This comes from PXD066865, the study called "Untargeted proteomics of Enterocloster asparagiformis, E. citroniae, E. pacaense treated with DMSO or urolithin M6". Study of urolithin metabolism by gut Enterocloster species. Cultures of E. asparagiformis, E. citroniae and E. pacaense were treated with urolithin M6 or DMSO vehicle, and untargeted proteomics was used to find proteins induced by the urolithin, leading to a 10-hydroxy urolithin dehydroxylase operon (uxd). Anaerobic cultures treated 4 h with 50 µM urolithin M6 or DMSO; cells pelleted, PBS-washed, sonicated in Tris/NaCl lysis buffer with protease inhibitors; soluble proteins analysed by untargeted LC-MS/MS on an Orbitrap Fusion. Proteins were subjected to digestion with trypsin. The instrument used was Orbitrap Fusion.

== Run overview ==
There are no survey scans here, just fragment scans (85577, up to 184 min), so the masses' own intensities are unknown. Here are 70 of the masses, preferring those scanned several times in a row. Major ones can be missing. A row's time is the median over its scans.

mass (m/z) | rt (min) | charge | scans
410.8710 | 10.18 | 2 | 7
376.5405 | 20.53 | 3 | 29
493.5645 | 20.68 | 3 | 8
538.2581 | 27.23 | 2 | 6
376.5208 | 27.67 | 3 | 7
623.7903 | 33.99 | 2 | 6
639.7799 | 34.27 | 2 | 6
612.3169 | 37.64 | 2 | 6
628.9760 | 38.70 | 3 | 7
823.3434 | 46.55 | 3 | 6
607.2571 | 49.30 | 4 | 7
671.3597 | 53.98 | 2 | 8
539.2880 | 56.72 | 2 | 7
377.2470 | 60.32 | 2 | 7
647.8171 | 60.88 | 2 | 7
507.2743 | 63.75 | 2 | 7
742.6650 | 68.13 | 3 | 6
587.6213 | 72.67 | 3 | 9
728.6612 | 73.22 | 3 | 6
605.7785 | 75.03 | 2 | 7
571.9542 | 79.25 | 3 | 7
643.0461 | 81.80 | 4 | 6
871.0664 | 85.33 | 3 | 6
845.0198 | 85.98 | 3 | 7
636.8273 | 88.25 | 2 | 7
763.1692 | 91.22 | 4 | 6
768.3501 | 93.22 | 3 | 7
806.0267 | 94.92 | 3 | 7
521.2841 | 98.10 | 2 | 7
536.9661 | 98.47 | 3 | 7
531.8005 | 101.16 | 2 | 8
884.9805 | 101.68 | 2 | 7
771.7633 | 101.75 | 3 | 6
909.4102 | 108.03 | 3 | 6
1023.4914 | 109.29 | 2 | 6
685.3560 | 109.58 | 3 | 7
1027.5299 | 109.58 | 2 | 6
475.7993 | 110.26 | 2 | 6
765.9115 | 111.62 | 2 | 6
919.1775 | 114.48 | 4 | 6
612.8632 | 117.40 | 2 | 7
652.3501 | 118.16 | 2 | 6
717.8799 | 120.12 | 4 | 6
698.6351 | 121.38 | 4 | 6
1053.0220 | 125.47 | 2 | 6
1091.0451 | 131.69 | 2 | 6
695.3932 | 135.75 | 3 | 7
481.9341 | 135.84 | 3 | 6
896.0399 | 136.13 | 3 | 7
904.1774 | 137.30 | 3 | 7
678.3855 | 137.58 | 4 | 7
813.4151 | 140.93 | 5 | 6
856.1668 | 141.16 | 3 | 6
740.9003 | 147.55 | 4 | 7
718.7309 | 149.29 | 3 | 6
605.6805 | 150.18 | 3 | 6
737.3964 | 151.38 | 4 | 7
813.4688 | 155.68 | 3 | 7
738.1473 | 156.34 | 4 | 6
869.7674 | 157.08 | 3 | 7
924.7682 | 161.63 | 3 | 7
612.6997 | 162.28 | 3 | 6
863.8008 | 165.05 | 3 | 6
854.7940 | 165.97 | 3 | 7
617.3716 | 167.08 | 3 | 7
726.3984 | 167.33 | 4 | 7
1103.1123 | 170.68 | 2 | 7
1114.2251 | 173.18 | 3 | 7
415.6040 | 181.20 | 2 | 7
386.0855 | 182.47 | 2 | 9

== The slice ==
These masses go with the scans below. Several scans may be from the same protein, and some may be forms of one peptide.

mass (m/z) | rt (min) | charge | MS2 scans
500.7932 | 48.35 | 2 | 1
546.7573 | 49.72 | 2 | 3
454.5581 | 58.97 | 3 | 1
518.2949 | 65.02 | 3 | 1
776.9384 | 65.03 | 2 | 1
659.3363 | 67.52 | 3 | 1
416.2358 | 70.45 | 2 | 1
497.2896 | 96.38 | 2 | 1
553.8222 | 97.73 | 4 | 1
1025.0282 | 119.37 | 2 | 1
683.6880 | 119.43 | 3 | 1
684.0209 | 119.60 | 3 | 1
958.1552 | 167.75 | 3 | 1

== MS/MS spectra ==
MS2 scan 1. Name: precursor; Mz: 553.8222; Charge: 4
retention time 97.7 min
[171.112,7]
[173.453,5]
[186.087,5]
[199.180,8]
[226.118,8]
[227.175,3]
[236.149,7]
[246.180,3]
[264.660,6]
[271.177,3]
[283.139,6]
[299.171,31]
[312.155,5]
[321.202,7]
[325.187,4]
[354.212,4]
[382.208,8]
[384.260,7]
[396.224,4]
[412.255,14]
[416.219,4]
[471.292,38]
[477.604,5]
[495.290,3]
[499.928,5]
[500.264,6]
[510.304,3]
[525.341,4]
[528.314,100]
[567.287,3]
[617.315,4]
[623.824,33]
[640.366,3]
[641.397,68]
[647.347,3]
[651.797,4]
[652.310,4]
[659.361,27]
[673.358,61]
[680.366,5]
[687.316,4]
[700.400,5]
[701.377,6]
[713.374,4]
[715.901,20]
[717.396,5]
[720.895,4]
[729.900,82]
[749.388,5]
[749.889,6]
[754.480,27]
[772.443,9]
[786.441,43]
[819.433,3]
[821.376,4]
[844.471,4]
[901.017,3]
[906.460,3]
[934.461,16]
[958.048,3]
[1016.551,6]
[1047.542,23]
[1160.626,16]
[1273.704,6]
First choice: IGQIIDEKHPDVILLGPQVK
ID confidence: 99%
Protein: PTS sugar transporter subunit IIB (ABID13_001365, A0AA41KA78, Enterocloster citroniae)
Matched peaks: y2 = 246.18 | y4 = 471.29 | y4 2+ = 236.15 | y5 = 528.31 | y5 2+ = 264.66 | y6 = 641.40 | y6 2+ = 321.20 | y7 = 754.48 | y15 2+ = 844.47 | y16 2+ = 901.02 | y19 3+ = 700.40 | b2 = 171.11 | b3 = 299.17 | b4 = 412.26 | b5 = 525.34 | b6 = 640.37 | b11 2+ = 623.82 | b11 3+ = 416.22 | b12 2+ = 673.36 | b13 2+ = 729.90 | b14 2+ = 786.44 | b9-H2O = 1016.55 | b13-H2O 2+ = 720.90 | a3 = 271.18 | a4 = 384.26 | GQ internal = 186.09 | II-CO internal = 199.18 | PQ internal = 226.12 | II internal = 227.18 | GPQ internal = 283.14 | PDV internal = 312.16 | PQV internal = 325.19 | GPQV internal = 382.21 | LGPQ internal = 396.22

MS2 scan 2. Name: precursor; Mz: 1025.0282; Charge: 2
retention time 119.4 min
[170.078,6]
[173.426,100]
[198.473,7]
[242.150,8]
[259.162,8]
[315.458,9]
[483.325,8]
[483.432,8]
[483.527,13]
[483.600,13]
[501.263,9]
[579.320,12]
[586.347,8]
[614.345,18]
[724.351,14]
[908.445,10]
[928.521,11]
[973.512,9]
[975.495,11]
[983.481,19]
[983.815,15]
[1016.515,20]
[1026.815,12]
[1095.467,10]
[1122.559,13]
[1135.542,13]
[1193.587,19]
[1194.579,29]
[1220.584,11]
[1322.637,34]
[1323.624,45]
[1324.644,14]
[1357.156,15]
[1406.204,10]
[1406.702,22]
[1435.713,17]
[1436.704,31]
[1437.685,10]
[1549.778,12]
First choice: KAEATLIEAVDEAEYLGAR
ID confidence: 90%
Protein: TIM barrel protein (WMQ36_17170, A0ABV1DC27, Enterocloster hominis)
Matched peaks: y5 = 579.32 | y8 = 908.45 | y10 = 1122.56 | y11 = 1193.59 | y12 = 1322.64 | y13 = 1435.71 | b5 = 501.26 | b6 = 614.35 | b13-NH3 = 1324.64 | precursor-NH3 2+ = 1016.52 | LGA internal = 242.15

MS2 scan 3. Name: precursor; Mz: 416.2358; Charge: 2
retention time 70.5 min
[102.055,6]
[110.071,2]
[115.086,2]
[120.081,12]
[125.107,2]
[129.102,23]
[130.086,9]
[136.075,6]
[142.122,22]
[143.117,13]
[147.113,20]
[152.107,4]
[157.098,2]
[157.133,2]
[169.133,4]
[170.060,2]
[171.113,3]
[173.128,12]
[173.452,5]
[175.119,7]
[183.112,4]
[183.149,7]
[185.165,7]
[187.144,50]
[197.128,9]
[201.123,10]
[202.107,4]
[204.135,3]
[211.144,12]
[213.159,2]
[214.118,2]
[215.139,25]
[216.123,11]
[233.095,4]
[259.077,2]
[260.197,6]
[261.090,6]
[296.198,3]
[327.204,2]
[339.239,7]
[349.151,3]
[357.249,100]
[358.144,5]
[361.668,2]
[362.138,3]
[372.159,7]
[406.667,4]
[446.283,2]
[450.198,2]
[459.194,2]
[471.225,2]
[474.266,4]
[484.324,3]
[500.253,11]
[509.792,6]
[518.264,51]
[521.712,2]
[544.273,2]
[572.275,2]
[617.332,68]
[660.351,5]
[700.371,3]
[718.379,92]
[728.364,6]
First choice: ITVC[+58.0055]PLK
ID confidence: 90%
Protein: Ion-translocating oxidoreductase complex subunit C (rnfC, C0D2Y6, [Clostridium] asparagiforme)
Matched peaks: y1 = 147.11 | y2 = 260.20 | y3 = 357.25 | y4 = 518.26 | y5 = 617.33 | y6 = 718.38 | b2 = 215.14 | b5 = 572.28 | y1-H2O = 129.10 | y1-NH3 = 130.09 | y3-H2O = 339.24 | y4-H2O = 500.25 | y6-H2O = 700.37 | b2-H2O = 197.13 | b3-H2O = 296.20 | a2 = 187.14 | TV-CO internal = 173.13 | TV-H2O internal = 183.11 | PL-CO internal = 183.15 | TV internal = 201.12 | PL internal = 211.14 | VC[+58.0055]-CO internal = 233.10 | C[+58.0055]P internal = 259.08 | VC[+58.0055] internal = 261.09 | VC[+58.0055]P internal = 358.14 | TVC[+58.0055] internal = 362.14 | C[+58.0055]PL internal = 372.16 | TVC[+58.0055]P internal = 459.19 | VC[+58.0055]PL internal = 471.23

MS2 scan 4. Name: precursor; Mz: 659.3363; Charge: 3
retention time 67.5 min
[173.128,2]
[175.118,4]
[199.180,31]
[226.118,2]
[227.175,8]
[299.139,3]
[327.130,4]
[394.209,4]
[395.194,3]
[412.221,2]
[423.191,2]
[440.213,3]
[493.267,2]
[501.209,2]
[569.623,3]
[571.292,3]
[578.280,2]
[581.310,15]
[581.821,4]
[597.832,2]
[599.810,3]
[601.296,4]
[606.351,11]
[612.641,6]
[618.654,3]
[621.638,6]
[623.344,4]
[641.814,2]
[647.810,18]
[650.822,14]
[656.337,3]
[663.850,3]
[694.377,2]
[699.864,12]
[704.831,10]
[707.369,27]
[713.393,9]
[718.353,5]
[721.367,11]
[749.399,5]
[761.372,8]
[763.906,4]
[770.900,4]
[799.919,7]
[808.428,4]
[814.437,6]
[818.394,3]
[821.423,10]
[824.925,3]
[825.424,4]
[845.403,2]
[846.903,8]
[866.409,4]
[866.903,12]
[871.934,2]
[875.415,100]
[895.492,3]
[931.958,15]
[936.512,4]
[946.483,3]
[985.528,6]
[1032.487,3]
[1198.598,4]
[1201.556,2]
First choice: LLGGNLNPNHIDEEERR
ID confidence: 99%
Protein: TIM barrel protein (WMQ36_17170, A0ABV1DC27, Enterocloster hominis)
Matched peaks: y1 = 175.12 | y5 = 718.35 | y10 2+ = 647.81 | y11 2+ = 704.83 | y12 2+ = 761.37 | y13 2+ = 818.39 | y14 2+ = 846.90 | y15 2+ = 875.42 | y16 2+ = 931.96 | y16 3+ = 621.64 | b2 = 227.18 | y4-H2O = 571.29 | y15-H2O 2+ = 866.41 | y15-NH3 2+ = 866.90 | a2 = 199.18

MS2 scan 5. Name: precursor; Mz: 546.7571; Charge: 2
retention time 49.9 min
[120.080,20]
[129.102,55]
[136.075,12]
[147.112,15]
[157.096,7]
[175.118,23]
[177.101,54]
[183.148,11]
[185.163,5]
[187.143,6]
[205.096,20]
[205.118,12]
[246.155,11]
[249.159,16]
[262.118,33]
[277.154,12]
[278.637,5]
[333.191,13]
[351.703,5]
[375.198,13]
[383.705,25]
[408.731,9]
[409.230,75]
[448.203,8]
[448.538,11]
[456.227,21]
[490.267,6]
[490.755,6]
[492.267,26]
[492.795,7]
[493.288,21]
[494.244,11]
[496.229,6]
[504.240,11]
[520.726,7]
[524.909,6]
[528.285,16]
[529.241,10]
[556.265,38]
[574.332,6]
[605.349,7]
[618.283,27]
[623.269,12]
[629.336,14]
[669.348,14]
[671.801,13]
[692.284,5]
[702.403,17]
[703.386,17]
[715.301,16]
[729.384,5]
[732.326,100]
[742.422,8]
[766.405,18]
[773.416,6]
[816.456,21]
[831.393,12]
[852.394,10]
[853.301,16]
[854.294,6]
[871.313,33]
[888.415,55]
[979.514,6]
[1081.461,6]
First choice: GFGVNNEEAR
ID confidence: 99%
Protein: TIM barrel protein (WMQ36_17170, A0ABV1DC27, Enterocloster hominis)
Matched peaks: y1 = 175.12 | y2 = 246.16 | y3 = 375.20 | y4 = 504.24 | y5 = 618.28 | y6 = 732.33 | y7 = 831.39 | y8 = 888.42 | b2 = 205.10 | b3 = 262.12 | y6-NH3 = 715.30 | a2 = 177.10 | imm. F = 120.08

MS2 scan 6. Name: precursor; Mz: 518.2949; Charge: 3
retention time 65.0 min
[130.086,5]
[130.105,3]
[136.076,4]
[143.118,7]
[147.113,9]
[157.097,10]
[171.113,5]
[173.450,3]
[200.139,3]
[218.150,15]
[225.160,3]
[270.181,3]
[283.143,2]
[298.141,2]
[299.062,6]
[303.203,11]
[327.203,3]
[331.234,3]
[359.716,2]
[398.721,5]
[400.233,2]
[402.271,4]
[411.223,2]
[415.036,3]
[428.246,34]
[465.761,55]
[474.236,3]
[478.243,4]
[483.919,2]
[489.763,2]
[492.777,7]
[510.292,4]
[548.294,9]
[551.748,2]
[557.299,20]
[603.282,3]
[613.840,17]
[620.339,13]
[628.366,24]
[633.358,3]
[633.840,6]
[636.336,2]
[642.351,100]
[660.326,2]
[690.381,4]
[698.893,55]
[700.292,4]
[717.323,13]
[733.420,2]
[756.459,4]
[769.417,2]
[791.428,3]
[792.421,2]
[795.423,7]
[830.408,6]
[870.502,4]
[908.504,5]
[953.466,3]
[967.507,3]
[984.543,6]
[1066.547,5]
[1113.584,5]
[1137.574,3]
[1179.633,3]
First choice: GVIGIENNKPEAIAK
ID confidence: 99%
Protein: Ion-translocating oxidoreductase complex subunit C (rnfC, C0D2Y6, [Clostridium] asparagiforme)
Matched peaks: y1 = 147.11 | y2 = 218.15 | y3 = 331.23 | y4 = 402.27 | y6 = 628.37 | y7 = 756.46 | y8 = 870.50 | y9 = 984.54 | y9 2+ = 492.78 | y10 = 1113.58 | y10 2+ = 557.30 | y11 2+ = 613.84 | y12 2+ = 642.35 | y13 2+ = 698.89 | b2 = 157.10 | b3 = 270.18 | b4 = 327.20 | y1-NH3 = 130.09 | y2-H2O = 200.14 | y10-H2O 2+ = 548.29 | y12-NH3 2+ = 633.84 | y13-NH3 2+ = 690.38 | IG-CO internal = 143.12 | IG internal = 171.11 | PEA internal = 298.14 | PEAI internal = 411.22

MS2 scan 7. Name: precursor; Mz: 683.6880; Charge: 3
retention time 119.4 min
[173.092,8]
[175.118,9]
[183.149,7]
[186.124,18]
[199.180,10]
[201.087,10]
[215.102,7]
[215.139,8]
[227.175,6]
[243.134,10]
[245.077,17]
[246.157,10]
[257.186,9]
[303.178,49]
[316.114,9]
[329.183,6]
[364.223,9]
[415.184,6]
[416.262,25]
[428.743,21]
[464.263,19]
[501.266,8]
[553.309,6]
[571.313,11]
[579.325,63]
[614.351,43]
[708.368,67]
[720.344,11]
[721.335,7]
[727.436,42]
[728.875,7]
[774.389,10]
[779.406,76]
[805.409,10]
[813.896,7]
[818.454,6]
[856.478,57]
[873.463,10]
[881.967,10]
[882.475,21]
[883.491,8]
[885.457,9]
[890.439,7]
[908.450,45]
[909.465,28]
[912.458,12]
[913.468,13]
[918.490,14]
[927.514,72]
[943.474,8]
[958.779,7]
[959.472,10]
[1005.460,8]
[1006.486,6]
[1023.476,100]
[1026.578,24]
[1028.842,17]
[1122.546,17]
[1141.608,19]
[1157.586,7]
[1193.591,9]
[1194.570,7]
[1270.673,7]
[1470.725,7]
The same neutral mass as scan 2, in a different charge state and at about the same time. Shared peaks include scan 2's b5, b6, y5, y8, y10 and y11.
First choice: KAEATLIEAVDEAEYLGAR
ID confidence: 99%
Protein: TIM barrel protein (WMQ36_17170, A0ABV1DC27, Enterocloster hominis)
Matched peaks: y1 = 175.12 | y2 = 246.16 | y3 = 303.18 | y4 = 416.26 | y5 = 579.33 | y6 = 708.37 | y7 = 779.41 | y8 = 908.45 | y9 = 1023.48 | y10 = 1122.55 | y11 = 1193.59 | b3 = 329.18 | b5 = 501.27 | b6 = 614.35 | b7 = 727.44 | b7 2+ = 364.22 | b8 = 856.48 | b8 2+ = 428.74 | b9 = 927.51 | b9 2+ = 464.26 | b10 = 1026.58 | b11 = 1141.61 | b11 2+ = 571.31 | b14 = 1470.73 | y8-H2O = 890.44 | y9-H2O = 1005.46 | AT internal = 173.09 | LI-CO internal = 199.18 | AE internal = 201.09 | VD internal = 215.10 | TL internal = 215.14 | LI internal = 227.18 | IE internal = 243.13 | DE internal = 245.08 | DEA internal = 316.11 | EAVD internal = 415.18

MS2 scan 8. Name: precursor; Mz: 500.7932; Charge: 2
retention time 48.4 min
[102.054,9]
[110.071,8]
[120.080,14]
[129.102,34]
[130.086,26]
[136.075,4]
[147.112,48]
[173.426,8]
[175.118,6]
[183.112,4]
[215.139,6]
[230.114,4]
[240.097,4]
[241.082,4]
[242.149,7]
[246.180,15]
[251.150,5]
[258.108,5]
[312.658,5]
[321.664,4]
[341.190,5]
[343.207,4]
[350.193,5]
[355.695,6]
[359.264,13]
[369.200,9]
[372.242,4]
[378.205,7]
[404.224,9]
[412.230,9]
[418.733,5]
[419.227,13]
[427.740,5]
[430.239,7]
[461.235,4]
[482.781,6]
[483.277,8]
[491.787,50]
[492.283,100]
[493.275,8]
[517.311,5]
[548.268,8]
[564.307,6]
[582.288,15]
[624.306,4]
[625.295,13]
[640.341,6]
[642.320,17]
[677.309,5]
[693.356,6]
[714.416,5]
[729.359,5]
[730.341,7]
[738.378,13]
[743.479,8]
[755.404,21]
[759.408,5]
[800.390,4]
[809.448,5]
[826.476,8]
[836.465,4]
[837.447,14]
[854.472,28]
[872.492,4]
First choice: QEIRDIVK
ID confidence: 95%
Protein: Ion-translocating oxidoreductase complex subunit C (rnfC, C0D2Y6, [Clostridium] asparagiforme)
Matched peaks: y1 = 147.11 | y2 = 246.18 | y3 = 359.26 | y6 = 743.48 | y6 2+ = 372.24 | b2 = 258.11 | b5 = 642.32 | b5 2+ = 321.66 | b6 = 755.40 | b6 2+ = 378.21 | b7 = 854.47 | b7 2+ = 427.74 | y1-H2O = 129.10 | y1-NH3 = 130.09 | b2-H2O = 240.10 | b2-NH3 = 241.08 | b5-H2O = 624.31 | b5-NH3 = 625.30 | b5-H2O 2+ = 312.66 | b6-NH3 = 738.38 | b6-H2O 2+ = 369.20 | b7-H2O = 836.47 | b7-NH3 = 837.45 | b7-H2O 2+ = 418.73 | b7-NH3 2+ = 419.23 | a2 = 230.11 | a7 = 826.48 | precursor-H2O 2+ = 491.79 | precursor-NH3 2+ = 492.28 | imm. E = 102.05
Likely interfering peptide: HIELAEEESGEGAK (3+, m/z 500.24): b2 = 251.15 | y5 = 461.24 | b4 = 493.28 | y6 = 548.27 | y7 = 677.31 | b6 = 693.36

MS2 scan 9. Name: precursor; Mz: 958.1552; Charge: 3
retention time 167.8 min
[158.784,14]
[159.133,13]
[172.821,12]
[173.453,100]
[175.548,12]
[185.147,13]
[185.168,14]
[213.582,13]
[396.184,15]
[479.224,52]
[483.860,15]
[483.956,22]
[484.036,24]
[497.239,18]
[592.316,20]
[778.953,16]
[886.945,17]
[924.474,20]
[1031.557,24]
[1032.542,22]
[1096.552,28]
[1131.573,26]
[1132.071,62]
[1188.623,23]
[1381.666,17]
First choice: unassigned

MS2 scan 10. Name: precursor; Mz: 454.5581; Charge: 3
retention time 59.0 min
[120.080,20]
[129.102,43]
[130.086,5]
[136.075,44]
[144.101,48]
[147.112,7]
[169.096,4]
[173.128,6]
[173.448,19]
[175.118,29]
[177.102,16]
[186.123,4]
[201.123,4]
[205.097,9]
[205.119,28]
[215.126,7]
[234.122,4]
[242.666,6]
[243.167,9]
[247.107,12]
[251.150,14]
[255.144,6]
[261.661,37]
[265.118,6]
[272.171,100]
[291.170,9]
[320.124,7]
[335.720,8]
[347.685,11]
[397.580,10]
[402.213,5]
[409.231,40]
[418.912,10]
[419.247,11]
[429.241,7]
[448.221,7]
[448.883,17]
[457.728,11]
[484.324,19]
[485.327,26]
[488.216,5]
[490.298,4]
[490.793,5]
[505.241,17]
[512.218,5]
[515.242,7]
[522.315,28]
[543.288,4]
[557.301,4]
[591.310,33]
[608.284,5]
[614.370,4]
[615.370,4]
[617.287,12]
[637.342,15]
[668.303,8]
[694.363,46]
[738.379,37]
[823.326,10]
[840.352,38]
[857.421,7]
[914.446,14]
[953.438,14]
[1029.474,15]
First choice: KGFDGYGDLHPR
ID confidence: 99%
Protein: TIM barrel protein (WMQ36_17170, A0ABV1DC27, Enterocloster hominis)
Matched peaks: y1 = 175.12 | y2 = 272.17 | y3 = 409.23 | y3 2+ = 205.12 | y4 = 522.32 | y4 2+ = 261.66 | y5 = 637.34 | y6 = 694.36 | y6 2+ = 347.69 | y7 = 857.42 | y8 = 914.45 | y8 2+ = 457.73 | y9 = 1029.47 | y9 2+ = 515.24 | y11 2+ = 617.29 | b2 = 186.12 | b4 = 448.22 | b5 = 505.24 | b6 = 668.30 | b8 = 840.35 | b9 = 953.44 | y2-NH3 = 255.14 | y11-H2O 2+ = 608.28 | b2-NH3 = 169.10 | b5-NH3 = 488.22 | b8-NH3 = 823.33 | precursor-NH3 3+ = 448.88 | GF-CO internal = 177.10 | GF internal = 205.10 | LH internal = 251.15 | GFD internal = 320.12 | imm. F = 120.08 | imm. Y = 136.08

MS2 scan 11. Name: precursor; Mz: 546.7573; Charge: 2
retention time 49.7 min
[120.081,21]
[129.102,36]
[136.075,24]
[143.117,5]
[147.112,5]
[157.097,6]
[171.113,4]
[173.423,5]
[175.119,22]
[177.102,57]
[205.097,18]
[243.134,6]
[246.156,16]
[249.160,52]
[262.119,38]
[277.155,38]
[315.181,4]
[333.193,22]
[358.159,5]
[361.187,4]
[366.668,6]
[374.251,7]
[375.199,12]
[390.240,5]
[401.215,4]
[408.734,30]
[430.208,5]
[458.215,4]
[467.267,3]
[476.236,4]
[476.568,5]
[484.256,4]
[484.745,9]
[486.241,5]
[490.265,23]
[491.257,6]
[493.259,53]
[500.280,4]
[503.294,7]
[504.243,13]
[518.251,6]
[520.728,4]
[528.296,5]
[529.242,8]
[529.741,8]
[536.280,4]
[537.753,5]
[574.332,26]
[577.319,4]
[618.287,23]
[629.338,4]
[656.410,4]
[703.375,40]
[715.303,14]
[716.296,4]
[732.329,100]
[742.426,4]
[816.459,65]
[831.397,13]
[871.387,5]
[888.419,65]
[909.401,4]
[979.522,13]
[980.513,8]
Same precursor as scan 5 and at about the same time. Recurring here: scan 5's y1, y2, y3, y4, y5, y6, y7 and y8.
First choice: GFGVNNEEAR
ID confidence: 99%
Protein: TIM barrel protein (WMQ36_17170, A0ABV1DC27, Enterocloster hominis)
Matched peaks: y1 = 175.12 | y2 = 246.16 | y3 = 375.20 | y4 = 504.24 | y5 = 618.29 | y6 = 732.33 | y6 2+ = 366.67 | y7 = 831.40 | y8 = 888.42 | y9 2+ = 518.25 | b2 = 205.10 | b3 = 262.12 | b4 = 361.19 | y6-NH3 = 715.30 | y6-NH3 2+ = 358.16 | y8-NH3 = 871.39 | a2 = 177.10 | a4 = 333.19 | precursor-H2O 2+ = 537.75 | GV-CO internal = 129.10 | GV internal = 157.10 | imm. F = 120.08

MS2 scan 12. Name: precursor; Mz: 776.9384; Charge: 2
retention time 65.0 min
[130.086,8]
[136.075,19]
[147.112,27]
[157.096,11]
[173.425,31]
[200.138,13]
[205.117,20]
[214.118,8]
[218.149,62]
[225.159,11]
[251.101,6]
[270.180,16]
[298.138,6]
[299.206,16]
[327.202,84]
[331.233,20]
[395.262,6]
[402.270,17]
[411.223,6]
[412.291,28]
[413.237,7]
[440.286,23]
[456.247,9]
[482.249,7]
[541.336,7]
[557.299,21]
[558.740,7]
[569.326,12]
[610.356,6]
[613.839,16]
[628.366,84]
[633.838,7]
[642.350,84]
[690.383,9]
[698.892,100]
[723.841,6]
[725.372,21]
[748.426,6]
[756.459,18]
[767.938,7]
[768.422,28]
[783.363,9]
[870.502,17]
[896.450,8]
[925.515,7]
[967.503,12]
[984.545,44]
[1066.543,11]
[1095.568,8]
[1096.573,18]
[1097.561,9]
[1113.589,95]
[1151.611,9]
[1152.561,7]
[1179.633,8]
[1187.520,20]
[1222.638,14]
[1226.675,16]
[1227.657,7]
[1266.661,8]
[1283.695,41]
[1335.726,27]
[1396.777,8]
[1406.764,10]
The same neutral mass as scan 6, in a different charge state and at about the same time. The peaks in common include that scan's y7, y8, y9, y10, y10 2+, y11 2+, y12 2+ and y13 2+.
First choice: GVIGIENNKPEAIAK
ID confidence: 99%
Protein: Ion-translocating oxidoreductase complex subunit C (rnfC, C0D2Y6, [Clostridium] asparagiforme)
Matched peaks: y1 = 147.11 | y2 = 218.15 | y3 = 331.23 | y4 = 402.27 | y6 = 628.37 | y7 = 756.46 | y8 = 870.50 | y9 = 984.55 | y10 = 1113.59 | y10 2+ = 557.30 | y11 = 1226.68 | y11 2+ = 613.84 | y12 = 1283.70 | y12 2+ = 642.35 | y13 = 1396.78 | y13 2+ = 698.89 | y14 2+ = 748.43 | b2 = 157.10 | b3 = 270.18 | b4 = 327.20 | b5 = 440.29 | b6 = 569.33 | b9 = 925.52 | b11 = 1151.61 | b12 = 1222.64 | b13 = 1335.73 | b14 = 1406.76 | y1-NH3 = 130.09 | y2-H2O = 200.14 | y6-H2O = 610.36 | y10-H2O = 1095.57 | y12-NH3 = 1266.66 | y12-NH3 2+ = 633.84 | y13-NH3 2+ = 690.38 | a4 = 299.21 | a5 = 412.29 | a6 = 541.34 | precursor-H2O 2+ = 767.94 | precursor-NH3 2+ = 768.42 | PEA internal = 298.14 | PEAI internal = 411.22 | IGIE internal = 413.24

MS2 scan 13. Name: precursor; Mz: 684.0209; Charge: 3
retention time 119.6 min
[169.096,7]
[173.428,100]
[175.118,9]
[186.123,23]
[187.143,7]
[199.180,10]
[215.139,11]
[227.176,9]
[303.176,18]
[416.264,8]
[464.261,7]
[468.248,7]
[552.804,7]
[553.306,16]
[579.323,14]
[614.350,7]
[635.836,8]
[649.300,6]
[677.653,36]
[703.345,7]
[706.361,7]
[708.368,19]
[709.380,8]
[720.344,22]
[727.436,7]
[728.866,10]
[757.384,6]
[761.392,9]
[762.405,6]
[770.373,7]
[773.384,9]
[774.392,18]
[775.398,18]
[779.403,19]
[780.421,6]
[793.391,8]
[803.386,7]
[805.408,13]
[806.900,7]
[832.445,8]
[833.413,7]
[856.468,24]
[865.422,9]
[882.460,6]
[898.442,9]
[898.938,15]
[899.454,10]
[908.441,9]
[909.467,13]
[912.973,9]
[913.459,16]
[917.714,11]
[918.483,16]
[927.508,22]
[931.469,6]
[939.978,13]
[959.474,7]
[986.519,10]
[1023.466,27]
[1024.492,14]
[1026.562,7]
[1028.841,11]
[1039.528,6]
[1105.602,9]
First choice: KAEATLIEAVDEAEYLGAR picked at isotope +1
ID confidence: 99%
Protein: TIM barrel protein (WMQ36_17170, A0ABV1DC27, Enterocloster hominis)
Matched peaks: y1 = 175.12 | y3 = 303.18 | y4 = 416.26 | y5 = 579.32 | y6 = 708.37 | y7 = 779.40 | y8 = 908.44 | y9 = 1023.47 | b6 = 614.35 | b7 = 727.44 | b8 = 856.47 | b9 = 927.51 | b9 2+ = 464.26 | b12 2+ = 635.84 | y7-H2O = 761.39 | b16-NH3 2+ = 865.42

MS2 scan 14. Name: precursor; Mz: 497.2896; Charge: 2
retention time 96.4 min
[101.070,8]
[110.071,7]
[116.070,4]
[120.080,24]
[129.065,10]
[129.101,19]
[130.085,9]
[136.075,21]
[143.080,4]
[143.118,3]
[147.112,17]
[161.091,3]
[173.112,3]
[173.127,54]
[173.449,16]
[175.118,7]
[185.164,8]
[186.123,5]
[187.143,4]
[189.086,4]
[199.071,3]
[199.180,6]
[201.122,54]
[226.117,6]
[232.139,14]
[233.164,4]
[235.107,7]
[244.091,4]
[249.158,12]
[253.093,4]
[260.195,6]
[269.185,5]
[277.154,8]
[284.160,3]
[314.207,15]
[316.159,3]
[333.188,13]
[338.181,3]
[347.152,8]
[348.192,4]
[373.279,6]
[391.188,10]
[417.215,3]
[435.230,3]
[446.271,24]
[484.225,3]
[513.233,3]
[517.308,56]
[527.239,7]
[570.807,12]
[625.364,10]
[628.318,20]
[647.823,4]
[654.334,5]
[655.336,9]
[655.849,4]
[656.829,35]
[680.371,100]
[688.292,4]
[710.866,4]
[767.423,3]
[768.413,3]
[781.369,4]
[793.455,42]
First choice: SLIYAITGR
ID confidence: 99%
Protein: Ion-translocating oxidoreductase complex subunit C (rnfC, C0D2Y6, [Clostridium] asparagiforme)
Matched peaks: y1 = 175.12 | y2 = 232.14 | y3 = 333.19 | y4 = 446.27 | y5 = 517.31 | y6 = 680.37 | y7 = 793.46 | b2 = 201.12 | b3 = 314.21 | y3-NH3 = 316.16 | a2 = 173.13 | YA internal = 235.11 | IY-CO internal = 249.16 | IY internal = 277.15 | IYA internal = 348.19 | imm. Y = 136.08

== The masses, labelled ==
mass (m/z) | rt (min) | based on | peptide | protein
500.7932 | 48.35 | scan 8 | QEIRDIVK | rnfC
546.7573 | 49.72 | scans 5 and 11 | GFGVNNEEAR | TIM barrel protein (A0ABV1DC27)
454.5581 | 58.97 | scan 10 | KGFDGYGDLHPR | TIM barrel protein (A0ABV1DC27)
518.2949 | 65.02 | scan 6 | GVIGIENNKPEAIAK | rnfC
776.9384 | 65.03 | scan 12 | GVIGIENNKPEAIAK | rnfC
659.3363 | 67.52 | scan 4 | LLGGNLNPNHIDEEERR | TIM barrel protein (A0ABV1DC27)
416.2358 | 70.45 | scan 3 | ITVC[+58.0055]PLK | rnfC
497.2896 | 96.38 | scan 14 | SLIYAITGR | rnfC
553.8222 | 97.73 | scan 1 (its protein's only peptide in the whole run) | IGQIIDEKHPDVILLGPQVK | PTS sugar transporter subunit IIB (A0AA41KA78) (rests on one peptide)
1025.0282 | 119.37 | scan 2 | KAEATLIEAVDEAEYLGAR | TIM barrel protein (A0ABV1DC27)
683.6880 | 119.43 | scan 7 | KAEATLIEAVDEAEYLGAR | TIM barrel protein (A0ABV1DC27)
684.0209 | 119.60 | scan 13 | KAEATLIEAVDEAEYLGAR picked at isotope +1 | TIM barrel protein (A0ABV1DC27)
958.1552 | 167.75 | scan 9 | not assigned | -

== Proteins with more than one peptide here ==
- Scans 2, 4, 5, 7, 10, 11 and 13: 4 peptides of TIM barrel protein (WMQ36_17170, A0ABV1DC27, Enterocloster hominis). These scans cover residues 44-53, 71-106 and 219-230 of its 296 residues.
- Scans 3, 6, 8, 12 and 14: 4 peptides of Ion-translocating oxidoreductase complex subunit C (rnfC, C0D2Y6, [Clostridium] asparagiforme). These scans cover residues 123-130, 200-214, 225-231 and 241-249 of its 441 residues.